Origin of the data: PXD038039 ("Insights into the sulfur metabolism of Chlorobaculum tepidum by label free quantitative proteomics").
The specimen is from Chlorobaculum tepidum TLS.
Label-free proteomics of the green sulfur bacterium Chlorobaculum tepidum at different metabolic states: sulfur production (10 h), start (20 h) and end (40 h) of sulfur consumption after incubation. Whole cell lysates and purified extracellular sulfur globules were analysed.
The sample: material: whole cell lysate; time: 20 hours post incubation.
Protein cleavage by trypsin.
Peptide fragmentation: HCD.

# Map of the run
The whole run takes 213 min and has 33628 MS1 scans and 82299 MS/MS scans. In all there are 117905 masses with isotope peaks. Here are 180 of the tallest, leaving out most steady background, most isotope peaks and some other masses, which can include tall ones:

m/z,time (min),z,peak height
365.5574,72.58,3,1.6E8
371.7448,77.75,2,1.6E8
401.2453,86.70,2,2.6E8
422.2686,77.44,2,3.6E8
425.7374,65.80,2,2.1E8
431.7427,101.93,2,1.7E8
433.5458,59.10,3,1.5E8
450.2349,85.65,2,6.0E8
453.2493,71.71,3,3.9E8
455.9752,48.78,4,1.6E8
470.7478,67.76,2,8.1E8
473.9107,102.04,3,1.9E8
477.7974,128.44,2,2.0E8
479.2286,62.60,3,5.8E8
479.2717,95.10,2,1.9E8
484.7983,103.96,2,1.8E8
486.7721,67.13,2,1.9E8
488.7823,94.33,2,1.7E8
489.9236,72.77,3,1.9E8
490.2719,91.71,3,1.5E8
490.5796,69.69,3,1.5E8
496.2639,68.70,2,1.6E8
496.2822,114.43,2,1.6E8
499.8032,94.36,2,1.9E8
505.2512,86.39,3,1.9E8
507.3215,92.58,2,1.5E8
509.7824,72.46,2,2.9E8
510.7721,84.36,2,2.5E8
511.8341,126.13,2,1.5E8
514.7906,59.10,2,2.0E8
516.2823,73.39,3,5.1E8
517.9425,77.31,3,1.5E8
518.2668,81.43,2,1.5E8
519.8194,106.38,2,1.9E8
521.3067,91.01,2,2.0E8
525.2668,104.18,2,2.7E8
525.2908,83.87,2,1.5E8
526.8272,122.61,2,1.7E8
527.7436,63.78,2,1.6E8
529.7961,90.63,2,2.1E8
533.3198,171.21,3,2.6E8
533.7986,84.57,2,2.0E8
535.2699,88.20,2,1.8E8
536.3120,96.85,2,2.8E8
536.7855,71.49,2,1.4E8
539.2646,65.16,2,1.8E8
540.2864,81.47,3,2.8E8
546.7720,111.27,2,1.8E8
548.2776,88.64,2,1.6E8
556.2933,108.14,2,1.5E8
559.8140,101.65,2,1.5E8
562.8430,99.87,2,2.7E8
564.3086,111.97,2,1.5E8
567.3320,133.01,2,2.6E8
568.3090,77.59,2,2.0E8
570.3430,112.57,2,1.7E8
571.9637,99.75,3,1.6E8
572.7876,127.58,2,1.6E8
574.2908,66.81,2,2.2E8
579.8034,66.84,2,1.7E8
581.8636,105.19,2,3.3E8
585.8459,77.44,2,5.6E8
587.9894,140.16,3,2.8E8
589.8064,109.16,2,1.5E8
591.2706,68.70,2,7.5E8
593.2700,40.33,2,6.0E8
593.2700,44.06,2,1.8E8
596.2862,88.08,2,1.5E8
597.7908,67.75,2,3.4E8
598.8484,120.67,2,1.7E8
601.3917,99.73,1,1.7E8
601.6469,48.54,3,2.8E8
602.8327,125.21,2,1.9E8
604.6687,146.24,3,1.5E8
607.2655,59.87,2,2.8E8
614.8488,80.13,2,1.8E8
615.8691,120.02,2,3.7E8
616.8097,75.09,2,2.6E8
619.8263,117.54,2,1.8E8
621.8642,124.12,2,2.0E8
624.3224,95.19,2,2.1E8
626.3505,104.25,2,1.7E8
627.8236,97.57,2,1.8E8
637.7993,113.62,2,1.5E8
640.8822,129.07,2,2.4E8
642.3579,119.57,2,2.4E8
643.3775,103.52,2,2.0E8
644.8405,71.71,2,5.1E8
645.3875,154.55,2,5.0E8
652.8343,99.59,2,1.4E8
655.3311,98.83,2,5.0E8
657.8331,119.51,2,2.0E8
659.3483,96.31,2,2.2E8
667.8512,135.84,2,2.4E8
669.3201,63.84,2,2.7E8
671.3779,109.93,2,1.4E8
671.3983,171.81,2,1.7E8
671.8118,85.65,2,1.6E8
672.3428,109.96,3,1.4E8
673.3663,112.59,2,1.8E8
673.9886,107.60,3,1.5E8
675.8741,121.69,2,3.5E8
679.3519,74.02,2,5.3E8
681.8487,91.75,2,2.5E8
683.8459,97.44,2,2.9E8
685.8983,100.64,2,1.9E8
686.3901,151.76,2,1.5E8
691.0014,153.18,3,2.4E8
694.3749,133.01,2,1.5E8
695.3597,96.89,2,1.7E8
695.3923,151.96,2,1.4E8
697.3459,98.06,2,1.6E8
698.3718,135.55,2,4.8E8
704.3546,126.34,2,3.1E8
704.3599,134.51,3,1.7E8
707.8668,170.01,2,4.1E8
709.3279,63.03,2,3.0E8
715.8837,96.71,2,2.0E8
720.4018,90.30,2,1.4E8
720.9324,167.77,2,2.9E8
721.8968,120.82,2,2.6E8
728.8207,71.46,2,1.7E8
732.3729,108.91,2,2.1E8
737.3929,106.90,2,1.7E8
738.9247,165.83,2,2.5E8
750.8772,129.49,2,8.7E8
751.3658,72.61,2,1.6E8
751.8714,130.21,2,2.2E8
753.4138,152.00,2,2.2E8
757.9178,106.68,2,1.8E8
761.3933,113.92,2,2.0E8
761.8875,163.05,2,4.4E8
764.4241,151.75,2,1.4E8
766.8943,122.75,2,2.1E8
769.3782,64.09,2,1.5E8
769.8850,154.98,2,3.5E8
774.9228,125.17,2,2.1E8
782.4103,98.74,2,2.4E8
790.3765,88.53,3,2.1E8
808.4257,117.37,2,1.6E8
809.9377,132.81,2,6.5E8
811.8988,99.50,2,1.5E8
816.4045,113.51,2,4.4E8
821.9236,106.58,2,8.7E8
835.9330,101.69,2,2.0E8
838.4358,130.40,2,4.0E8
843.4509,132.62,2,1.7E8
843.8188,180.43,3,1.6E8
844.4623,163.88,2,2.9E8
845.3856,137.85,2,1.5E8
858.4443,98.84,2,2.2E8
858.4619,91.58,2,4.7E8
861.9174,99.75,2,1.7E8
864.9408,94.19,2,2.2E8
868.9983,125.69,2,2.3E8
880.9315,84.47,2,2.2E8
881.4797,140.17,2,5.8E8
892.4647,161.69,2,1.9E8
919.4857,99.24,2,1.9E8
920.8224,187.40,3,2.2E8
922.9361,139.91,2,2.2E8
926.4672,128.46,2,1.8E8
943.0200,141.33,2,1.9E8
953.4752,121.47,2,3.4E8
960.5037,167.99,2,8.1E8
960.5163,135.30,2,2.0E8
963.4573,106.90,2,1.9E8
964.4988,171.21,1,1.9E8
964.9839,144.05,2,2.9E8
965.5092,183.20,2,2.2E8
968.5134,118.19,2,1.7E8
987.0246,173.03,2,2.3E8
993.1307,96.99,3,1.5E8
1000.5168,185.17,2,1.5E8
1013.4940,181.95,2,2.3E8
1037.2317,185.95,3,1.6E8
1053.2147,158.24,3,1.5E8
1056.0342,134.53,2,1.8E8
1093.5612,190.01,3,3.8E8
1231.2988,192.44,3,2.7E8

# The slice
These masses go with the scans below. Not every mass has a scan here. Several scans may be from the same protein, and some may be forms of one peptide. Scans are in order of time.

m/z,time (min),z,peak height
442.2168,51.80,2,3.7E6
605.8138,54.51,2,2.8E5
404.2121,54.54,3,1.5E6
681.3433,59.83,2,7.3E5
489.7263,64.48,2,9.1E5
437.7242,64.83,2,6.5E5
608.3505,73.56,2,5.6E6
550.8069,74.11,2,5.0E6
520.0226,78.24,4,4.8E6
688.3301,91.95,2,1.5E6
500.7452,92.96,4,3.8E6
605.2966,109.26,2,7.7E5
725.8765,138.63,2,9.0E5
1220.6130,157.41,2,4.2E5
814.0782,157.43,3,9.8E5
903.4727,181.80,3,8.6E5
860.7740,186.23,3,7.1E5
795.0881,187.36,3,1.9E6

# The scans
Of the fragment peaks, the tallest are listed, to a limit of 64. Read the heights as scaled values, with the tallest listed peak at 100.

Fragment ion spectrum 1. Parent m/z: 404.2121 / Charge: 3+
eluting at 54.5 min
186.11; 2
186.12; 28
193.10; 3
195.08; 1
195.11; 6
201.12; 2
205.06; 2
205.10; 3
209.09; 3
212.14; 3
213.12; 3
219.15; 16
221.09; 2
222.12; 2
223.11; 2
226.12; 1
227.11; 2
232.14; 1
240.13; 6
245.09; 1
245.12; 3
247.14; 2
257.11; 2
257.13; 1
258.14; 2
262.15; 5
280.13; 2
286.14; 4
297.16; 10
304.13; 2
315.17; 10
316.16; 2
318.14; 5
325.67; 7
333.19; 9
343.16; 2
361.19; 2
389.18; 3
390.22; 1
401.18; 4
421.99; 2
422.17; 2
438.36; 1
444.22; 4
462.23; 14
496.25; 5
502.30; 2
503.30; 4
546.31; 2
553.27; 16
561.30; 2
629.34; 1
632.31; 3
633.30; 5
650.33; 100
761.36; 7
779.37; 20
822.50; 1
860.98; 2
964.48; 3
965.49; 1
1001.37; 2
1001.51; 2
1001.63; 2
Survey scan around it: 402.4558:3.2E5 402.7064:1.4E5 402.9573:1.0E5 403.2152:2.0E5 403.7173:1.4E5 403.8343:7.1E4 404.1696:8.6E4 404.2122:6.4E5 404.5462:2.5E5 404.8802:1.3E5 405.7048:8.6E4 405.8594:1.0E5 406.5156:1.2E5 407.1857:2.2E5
Suggested sequence: VFGKEPGYASR, 99%
Explained peaks: [(186.12, "internal-GK"), (193.10, "internal-GY-28"), (205.10, "internal-FG"), (219.15, "a2"), (221.09, "internal-GY"), (240.13, "internal-KE-18"), (245.12, "y2-17"), (247.14, "b2"), (258.14, "internal-KE"), (262.15, "y2"), (297.16, "internal-GKE-18"), (315.17, "internal-GKE"), (316.16, "y3-17"), (318.14, "internal-PGY"), (325.67, "y6^2+"), (333.19, "y3"), (389.18, "internal-PGYA"), (462.23, "internal-FGKE"), (496.25, "y4"), (553.27, "y5"), (561.30, "b5"), (632.31, "y6-18"), (633.30, "y6-17"), (650.33, "y6"), (761.36, "y7-18"), (779.37, "y7"), (964.48, "y9")]

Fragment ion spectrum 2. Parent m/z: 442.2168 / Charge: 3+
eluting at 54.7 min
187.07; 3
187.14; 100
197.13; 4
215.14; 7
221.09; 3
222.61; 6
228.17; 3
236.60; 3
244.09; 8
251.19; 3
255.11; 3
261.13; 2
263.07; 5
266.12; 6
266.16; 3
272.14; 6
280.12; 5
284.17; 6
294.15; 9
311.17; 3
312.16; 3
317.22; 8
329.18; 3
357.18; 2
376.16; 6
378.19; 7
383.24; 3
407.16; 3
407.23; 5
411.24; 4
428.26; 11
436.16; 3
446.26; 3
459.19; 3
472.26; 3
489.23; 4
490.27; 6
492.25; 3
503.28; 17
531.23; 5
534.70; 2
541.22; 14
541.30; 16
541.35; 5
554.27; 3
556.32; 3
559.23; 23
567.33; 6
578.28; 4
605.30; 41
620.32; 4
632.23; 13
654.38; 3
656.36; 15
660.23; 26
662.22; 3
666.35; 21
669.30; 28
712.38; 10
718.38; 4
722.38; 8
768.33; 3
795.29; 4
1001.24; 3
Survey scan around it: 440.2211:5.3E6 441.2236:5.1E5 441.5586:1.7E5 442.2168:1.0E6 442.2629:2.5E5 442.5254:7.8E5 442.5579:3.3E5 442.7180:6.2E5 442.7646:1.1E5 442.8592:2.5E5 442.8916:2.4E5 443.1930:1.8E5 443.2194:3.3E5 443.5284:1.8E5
Suggested sequence: unidentified

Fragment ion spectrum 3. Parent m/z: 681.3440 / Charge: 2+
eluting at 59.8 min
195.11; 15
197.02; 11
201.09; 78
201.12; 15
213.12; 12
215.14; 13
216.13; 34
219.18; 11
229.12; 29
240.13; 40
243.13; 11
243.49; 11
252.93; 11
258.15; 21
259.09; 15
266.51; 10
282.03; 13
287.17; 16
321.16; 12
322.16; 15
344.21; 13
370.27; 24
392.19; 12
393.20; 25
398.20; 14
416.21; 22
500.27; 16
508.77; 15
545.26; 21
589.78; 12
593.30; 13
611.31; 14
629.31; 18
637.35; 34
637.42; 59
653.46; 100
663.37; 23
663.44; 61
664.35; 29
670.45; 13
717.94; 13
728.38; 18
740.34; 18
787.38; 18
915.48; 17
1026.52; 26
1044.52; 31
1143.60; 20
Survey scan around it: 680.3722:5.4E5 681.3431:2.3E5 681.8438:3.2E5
Suggested sequence: no peptide assigned

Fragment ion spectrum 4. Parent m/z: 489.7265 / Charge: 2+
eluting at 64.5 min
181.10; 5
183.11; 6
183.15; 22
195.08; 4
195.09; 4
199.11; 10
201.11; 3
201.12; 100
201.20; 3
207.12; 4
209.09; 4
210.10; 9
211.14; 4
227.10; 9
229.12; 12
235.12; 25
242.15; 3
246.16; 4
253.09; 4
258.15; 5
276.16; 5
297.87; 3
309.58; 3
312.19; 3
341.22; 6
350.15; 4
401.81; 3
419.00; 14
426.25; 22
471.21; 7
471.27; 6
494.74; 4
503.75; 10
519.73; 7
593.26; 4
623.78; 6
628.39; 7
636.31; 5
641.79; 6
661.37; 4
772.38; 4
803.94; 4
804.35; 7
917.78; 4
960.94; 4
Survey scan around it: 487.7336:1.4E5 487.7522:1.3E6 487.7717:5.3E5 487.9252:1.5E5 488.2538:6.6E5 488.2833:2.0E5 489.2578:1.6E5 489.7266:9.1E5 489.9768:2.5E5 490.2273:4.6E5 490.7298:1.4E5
Suggested sequence: no confident match

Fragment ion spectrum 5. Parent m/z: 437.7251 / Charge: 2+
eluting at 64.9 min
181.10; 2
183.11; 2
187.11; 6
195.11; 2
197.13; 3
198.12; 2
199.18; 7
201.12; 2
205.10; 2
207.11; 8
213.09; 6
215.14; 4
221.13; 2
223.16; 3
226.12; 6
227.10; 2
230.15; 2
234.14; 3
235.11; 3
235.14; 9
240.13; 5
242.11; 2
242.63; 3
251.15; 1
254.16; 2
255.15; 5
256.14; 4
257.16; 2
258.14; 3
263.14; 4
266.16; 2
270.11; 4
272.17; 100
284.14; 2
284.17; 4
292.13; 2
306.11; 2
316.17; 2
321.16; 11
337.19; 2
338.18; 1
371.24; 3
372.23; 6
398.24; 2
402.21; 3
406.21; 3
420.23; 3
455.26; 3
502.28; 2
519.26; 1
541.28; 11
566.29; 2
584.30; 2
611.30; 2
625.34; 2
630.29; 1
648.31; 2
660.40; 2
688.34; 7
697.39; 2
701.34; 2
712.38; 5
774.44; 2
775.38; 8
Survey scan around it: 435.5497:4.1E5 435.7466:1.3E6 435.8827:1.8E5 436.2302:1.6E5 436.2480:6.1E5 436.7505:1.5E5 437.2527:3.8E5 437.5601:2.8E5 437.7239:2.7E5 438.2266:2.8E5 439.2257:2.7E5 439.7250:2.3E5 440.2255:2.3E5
Suggested sequence: VSFGPDPR, 99%
Explained peaks: [(187.11, "b2"), (205.10, "internal-FG"), (207.11, "internal-SF-28"), (213.09, "internal-PD"), (235.11, "internal-SF"), (242.63, "y4^2+"), (254.16, "y2-18"), (255.15, "y2-17"), (270.11, "internal-GPD"), (272.17, "y2"), (292.13, "internal-SFG"), (316.17, "b3-18"), (541.28, "y5"), (688.34, "y6"), (775.38, "y7")]

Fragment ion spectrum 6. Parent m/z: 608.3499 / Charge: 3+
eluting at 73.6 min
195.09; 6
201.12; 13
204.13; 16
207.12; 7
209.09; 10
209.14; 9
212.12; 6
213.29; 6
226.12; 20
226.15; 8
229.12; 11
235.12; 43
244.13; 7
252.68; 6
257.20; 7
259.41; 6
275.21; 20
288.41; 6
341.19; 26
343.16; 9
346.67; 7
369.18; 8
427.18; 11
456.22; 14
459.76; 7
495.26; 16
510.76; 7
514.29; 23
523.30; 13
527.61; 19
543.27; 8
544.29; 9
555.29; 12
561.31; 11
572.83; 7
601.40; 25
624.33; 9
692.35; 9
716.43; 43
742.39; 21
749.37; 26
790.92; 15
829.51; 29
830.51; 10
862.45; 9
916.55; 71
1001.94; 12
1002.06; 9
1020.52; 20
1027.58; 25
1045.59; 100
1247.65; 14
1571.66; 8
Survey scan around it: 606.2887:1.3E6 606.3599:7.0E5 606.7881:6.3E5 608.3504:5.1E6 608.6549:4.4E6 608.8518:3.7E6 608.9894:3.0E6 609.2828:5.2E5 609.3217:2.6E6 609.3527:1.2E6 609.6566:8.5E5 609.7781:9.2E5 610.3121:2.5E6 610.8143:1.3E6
Suggested sequence: unknown
A peptide near this m/z would explain some peaks: DKPHVNIGTIGHVDHGK, 3+, precursor 608.65. Ions: y2 204.13, b2 244.13, y3 341.19, y4 456.22, y5 555.29, y6 692.35, y7 749.37, y8 862.45, y10 1020.52, y12 1247.65

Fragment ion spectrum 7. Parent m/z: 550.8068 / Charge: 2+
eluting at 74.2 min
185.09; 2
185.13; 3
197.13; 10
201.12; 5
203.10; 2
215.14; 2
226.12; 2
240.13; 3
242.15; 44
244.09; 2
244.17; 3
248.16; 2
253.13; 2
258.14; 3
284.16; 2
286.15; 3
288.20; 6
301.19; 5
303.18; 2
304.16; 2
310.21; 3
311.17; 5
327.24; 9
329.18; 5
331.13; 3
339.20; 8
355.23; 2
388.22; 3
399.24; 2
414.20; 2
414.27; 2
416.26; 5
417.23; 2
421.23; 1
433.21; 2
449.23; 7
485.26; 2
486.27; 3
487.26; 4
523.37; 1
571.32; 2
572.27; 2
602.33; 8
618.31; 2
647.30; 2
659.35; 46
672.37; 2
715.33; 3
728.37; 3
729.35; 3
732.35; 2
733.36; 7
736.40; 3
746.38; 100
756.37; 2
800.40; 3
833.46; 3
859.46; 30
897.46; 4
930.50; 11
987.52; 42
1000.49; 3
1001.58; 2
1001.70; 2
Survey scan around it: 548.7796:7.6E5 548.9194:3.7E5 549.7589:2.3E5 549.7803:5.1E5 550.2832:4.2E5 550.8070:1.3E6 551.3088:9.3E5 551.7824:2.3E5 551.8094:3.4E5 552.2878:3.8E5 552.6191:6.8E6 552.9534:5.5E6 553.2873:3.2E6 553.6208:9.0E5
Suggested sequence: IGALSGGELQR, 99%
Explained peaks: [(185.13, "internal-AL"), (201.12, "internal-LS"), (240.13, "internal-LSG-18"), (242.15, "b3"), (244.09, "internal-GGE"), (258.14, "internal-LSG"), (286.15, "y2-17"), (303.18, "y2"), (327.24, "a4"), (329.18, "internal-GALS"), (331.13, "internal-SGGE"), (355.23, "b4"), (399.24, "y3-17"), (416.26, "y3"), (421.23, "y8-18^2+"), (485.26, "y10-18^2+"), (602.33, "y5"), (659.35, "y6"), (728.37, "y7-18"), (729.35, "y7-17"), (746.38, "y7"), (859.46, "y8"), (930.50, "y9"), (987.52, "y10")]

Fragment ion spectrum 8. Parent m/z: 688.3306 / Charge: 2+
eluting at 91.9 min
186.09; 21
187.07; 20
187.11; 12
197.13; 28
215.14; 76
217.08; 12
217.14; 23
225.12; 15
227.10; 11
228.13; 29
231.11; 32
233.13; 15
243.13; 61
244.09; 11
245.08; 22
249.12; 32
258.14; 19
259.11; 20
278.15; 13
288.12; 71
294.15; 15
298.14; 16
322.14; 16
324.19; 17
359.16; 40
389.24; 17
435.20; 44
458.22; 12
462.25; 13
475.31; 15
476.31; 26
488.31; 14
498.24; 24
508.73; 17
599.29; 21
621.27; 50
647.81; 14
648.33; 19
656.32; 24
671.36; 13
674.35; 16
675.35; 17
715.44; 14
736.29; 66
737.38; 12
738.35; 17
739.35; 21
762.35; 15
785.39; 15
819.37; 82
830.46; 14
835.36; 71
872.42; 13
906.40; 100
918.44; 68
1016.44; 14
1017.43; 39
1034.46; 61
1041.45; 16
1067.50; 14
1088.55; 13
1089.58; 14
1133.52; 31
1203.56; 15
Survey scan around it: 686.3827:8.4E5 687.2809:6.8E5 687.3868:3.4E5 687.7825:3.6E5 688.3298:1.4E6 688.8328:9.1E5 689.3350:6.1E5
Suggested sequence: ELVQAVDADMER, 99%
Explained peaks: [(215.14, "a2"), (225.12, "b2-18"), (243.13, "b2"), (324.19, "b3-18"), (435.20, "y3"), (508.73, "y9-18^2+"), (621.27, "y5"), (736.29, "y6"), (737.38, "b7-18"), (835.36, "y7"), (906.40, "y8"), (1016.44, "y9-18"), (1017.43, "y9-17"), (1034.46, "y9"), (1133.52, "y10")]

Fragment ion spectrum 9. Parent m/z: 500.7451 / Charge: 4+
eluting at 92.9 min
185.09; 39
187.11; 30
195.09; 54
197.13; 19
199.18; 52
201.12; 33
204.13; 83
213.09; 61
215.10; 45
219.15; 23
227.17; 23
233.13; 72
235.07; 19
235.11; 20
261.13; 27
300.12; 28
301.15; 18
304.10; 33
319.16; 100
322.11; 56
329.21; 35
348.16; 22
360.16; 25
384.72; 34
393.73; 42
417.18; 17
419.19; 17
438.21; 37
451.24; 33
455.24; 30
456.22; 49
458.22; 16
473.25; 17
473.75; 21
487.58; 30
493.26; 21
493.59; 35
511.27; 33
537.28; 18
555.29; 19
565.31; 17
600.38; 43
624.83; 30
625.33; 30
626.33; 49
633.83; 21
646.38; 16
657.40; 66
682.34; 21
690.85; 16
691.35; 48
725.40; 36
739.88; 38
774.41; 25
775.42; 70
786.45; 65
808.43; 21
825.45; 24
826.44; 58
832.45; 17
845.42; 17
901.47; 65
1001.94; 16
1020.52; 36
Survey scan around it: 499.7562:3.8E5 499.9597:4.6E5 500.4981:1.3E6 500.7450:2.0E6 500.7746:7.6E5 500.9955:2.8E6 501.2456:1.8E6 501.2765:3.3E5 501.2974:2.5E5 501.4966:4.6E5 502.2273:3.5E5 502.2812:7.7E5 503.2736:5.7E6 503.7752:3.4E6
Suggested sequence: no peptide assigned

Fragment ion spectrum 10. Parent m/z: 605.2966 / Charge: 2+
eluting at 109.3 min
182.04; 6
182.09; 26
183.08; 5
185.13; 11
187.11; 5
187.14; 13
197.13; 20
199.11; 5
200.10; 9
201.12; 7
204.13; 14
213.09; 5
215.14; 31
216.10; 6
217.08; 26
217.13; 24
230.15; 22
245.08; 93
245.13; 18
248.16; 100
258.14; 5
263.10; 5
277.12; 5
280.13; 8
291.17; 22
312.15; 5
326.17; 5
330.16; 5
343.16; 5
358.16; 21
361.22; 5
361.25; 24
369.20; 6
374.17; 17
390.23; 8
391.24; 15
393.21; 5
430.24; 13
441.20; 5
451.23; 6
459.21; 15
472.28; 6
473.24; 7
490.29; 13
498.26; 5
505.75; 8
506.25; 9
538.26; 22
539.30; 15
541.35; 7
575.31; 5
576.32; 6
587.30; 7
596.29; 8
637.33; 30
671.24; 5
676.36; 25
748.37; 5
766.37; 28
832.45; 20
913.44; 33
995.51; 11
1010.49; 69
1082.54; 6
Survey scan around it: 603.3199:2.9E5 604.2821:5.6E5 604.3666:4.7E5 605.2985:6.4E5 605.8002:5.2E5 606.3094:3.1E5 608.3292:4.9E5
Suggested sequence: QAPFEVSFER, 99%
Explained peaks: [(182.09, "b2-18"), (183.08, "b2-17"), (200.10, "b2"), (280.13, "b3-17"), (374.17, "internal-PFE"), (451.23, "y3"), (473.24, "internal-PFEV"), (505.75, "y8^2+"), (506.25, "y8^2+ 13C"), (538.26, "y4"), (596.29, "parent-18^2+"), (637.33, "y5"), (748.37, "y6-18"), (766.37, "y6"), (913.44, "y7"), (1010.49, "y8")]

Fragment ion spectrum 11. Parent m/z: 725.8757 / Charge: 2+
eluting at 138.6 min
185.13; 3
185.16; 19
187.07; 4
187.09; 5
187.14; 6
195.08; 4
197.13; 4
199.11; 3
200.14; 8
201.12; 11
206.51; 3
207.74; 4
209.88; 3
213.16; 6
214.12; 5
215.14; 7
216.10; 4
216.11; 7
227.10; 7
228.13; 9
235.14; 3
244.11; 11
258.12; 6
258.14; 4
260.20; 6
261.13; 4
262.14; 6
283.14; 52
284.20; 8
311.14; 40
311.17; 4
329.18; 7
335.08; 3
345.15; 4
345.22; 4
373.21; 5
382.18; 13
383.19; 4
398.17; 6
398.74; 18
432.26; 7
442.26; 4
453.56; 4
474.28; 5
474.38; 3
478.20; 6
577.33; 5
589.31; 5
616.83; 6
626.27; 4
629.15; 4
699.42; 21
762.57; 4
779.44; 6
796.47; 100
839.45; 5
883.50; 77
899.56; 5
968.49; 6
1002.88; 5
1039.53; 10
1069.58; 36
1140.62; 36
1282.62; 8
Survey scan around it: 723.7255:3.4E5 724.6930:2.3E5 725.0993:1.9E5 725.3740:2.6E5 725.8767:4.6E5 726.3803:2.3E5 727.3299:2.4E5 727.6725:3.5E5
Suggested sequence: FYAWSPPAVSLGR, 99%
Explained peaks: [(201.12, "internal-SL"), (258.12, "internal-AW"), (258.14, "internal-AVS"), (283.14, "a2"), (311.14, "b2"), (345.15, "internal-AWS"), (345.22, "y3"), (382.18, "b3"), (398.74, "y8^2+"), (432.26, "y4"), (699.42, "y7"), (779.44, "y8-17"), (796.47, "y8"), (883.50, "y9"), (1069.58, "y10"), (1140.62, "y11")]

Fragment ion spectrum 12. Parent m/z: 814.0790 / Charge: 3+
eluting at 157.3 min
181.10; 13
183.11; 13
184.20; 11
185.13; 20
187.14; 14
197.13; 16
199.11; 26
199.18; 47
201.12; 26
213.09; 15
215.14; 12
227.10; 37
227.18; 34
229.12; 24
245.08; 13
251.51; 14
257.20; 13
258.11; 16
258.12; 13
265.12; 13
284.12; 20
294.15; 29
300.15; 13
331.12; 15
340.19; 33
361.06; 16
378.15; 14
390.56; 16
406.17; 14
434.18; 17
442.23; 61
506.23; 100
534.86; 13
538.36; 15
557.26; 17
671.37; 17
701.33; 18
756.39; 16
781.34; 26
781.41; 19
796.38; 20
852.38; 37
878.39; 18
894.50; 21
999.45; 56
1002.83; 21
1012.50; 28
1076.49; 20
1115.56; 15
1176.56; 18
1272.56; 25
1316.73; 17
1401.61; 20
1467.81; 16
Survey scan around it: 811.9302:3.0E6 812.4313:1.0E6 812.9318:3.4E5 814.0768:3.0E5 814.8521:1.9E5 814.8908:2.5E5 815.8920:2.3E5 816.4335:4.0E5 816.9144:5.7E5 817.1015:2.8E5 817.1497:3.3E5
Suggested sequence: ALAGEPELLLLDEPTASVDPDM[+15.9949]K, 90%
Explained peaks: [(185.13, "b2"), (258.11, "internal-AGE"), (284.12, "internal-GEP"), (294.15, "y2"), (340.19, "internal-PEL"), (442.23, "b5"), (506.23, "y4"), (781.41, "b8"), (878.39, "y8"), (894.50, "b9"), (1012.50, "y10-64"), (1076.49, "y10")]
Further peaks fit a co-eluting peptide: ILESWFASEFEGGR, 2+, precursor 814.39. Ions: b2 227.18, y7 781.34, y8 852.38, y9 999.45, y11 1272.56, y12 1401.61

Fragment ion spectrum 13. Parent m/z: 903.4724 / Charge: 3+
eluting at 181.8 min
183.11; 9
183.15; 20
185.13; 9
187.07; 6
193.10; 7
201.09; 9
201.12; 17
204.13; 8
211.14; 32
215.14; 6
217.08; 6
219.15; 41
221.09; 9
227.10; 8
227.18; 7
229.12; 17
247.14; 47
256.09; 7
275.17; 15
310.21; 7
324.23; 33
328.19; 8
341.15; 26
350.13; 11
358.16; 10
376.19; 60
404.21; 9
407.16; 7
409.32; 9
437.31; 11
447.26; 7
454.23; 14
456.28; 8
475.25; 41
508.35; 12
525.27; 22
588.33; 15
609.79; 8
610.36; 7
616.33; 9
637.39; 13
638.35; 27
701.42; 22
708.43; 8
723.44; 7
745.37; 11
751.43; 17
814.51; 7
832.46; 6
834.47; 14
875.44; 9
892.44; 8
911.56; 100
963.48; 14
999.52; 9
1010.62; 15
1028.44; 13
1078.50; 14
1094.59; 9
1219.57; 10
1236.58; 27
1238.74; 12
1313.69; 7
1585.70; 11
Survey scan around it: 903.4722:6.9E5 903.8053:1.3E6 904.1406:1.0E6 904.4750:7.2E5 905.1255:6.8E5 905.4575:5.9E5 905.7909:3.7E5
Suggested sequence: KTASLDEFADTGYADLVPLLIAEAGK, 99%
Explained peaks: [(204.13, "y2"), (275.17, "y3"), (310.21, "internal-LVP"), (324.23, "internal-PLL"), (328.19, "internal-DLV"), (350.13, "internal-YAD"), (358.16, "internal-LDE"), (404.21, "y4"), (407.16, "internal-GYAD"), (437.31, "internal-PLLI"), (456.28, "y9^2+"), (475.25, "y5"), (508.35, "internal-PLLIA"), (588.33, "y6"), (609.79, "b12-18^2+"), (616.33, "b6"), (637.39, "internal-PLLIAE"), (701.42, "y7"), (745.37, "b7"), (814.51, "y8"), (892.44, "b8"), (911.56, "y9"), (963.48, "b9"), (1010.62, "y10"), (1078.50, "b10"), (1236.58, "b12"), (1238.74, "y12"), (1585.70, "b15")]

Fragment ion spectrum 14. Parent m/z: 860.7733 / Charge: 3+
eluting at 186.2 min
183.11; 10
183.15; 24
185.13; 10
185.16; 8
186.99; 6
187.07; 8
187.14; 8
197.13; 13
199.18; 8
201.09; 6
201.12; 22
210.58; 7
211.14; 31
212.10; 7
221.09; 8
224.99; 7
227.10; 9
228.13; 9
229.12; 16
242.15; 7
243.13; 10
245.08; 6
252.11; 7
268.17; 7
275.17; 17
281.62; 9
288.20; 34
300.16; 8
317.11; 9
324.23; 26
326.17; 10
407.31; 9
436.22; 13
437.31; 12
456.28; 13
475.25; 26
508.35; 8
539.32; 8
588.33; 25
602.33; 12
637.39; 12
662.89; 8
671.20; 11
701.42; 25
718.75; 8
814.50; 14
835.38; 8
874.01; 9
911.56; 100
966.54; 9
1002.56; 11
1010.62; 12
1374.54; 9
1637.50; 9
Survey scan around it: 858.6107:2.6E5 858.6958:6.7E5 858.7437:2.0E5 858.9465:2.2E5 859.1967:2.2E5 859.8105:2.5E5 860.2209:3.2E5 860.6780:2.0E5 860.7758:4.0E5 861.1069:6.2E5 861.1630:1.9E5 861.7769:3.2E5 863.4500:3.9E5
Against scan 13, this peptide measures about 128.10 Da lighter. Recurring here: scan 13's y3, y5, y6, y7, y8, y9, y9^2+ and y10. Moved by the same mass: that scan's b9 to 835.38 (b8 here).
Suggested sequence: TASLDEFADTGYADLVPLLIAEAGK, 90%
Explained peaks: [(275.17, "y3"), (300.16, "internal-ADL"), (324.23, "internal-PLL"), (437.31, "internal-PLLI"), (456.28, "y9^2+"), (475.25, "y5"), (508.35, "internal-PLLIA"), (588.33, "y6"), (637.39, "internal-PLLIAE"), (701.42, "y7"), (814.50, "y8"), (835.38, "b8"), (911.56, "y9"), (1010.62, "y10")]

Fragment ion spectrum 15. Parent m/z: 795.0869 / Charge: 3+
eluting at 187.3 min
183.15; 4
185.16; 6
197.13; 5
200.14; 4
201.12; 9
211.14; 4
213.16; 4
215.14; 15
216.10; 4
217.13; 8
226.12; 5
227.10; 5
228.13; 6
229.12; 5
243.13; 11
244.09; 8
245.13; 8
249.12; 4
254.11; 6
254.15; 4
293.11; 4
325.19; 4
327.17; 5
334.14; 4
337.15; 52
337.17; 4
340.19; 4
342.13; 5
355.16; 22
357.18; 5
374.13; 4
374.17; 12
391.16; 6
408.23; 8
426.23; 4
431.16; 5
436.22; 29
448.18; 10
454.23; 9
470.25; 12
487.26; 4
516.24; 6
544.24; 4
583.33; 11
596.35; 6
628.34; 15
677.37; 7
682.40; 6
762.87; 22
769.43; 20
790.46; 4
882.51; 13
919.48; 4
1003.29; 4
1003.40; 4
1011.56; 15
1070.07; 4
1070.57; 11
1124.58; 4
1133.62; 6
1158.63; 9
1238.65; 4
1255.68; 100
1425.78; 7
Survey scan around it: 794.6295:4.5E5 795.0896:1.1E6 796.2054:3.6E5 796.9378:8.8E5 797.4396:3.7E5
Suggested sequence: none found

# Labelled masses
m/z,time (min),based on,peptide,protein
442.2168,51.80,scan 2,unknown,-
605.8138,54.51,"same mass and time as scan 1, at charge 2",VFGKEPGYASR,"ABC transporter, ATP-binding protein (Q8KAQ1)"
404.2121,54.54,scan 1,VFGKEPGYASR,"ABC transporter, ATP-binding protein (Q8KAQ1)"
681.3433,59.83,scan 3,unknown,-
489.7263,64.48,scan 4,unknown,-
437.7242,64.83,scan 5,VSFGPDPR,"RNA 2',3'-cyclic phosphodiesterase (Q8KET7)"
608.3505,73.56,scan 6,unknown,-
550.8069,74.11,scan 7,IGALSGGELQR,"ABC transporter, ATP-binding protein (Q8KAQ1)"
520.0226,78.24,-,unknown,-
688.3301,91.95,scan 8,ELVQAVDADMER,"Lipoate-protein ligase A, putative (Q8KCS1)"
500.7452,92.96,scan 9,unknown,-
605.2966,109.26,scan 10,QAPFEVSFER,"RNA 2',3'-cyclic phosphodiesterase (Q8KET7)"
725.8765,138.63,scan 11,FYAWSPPAVSLGR,"Lipoate-protein ligase A, putative (Q8KCS1)"
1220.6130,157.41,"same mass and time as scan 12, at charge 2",ALAGEPELLLLDEPTASVDPDM[+15.9949]K,"ABC transporter, ATP-binding protein (Q8KAQ1)"
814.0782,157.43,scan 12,ALAGEPELLLLDEPTASVDPDM[+15.9949]K,"ABC transporter, ATP-binding protein (Q8KAQ1)"
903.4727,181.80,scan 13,KTASLDEFADTGYADLVPLLIAEAGK,"Lipoate-protein ligase A, putative (Q8KCS1)"
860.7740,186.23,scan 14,TASLDEFADTGYADLVPLLIAEAGK,"Lipoate-protein ligase A, putative (Q8KCS1)"
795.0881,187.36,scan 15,unknown,-

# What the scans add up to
- Scans 1, 7 and 12: 3 peptides of ABC transporter, ATP-binding protein (CT2105, Q8KAQ1). These scans cover residues 64-74, 136-146 and 152-174 of its 256 residues.
- Scans 5 and 10: 2 peptides of RNA 2',3'-cyclic phosphodiesterase (CT0595, Q8KET7). These scans cover residues 67-84 of its 192 residues.
- Scans 8, 11, 13 and 14: 4 peptides of Lipoate-protein ligase A, putative (CT1342, Q8KCS1). These scans cover residues 22-34 and 177-214 of its 238 residues.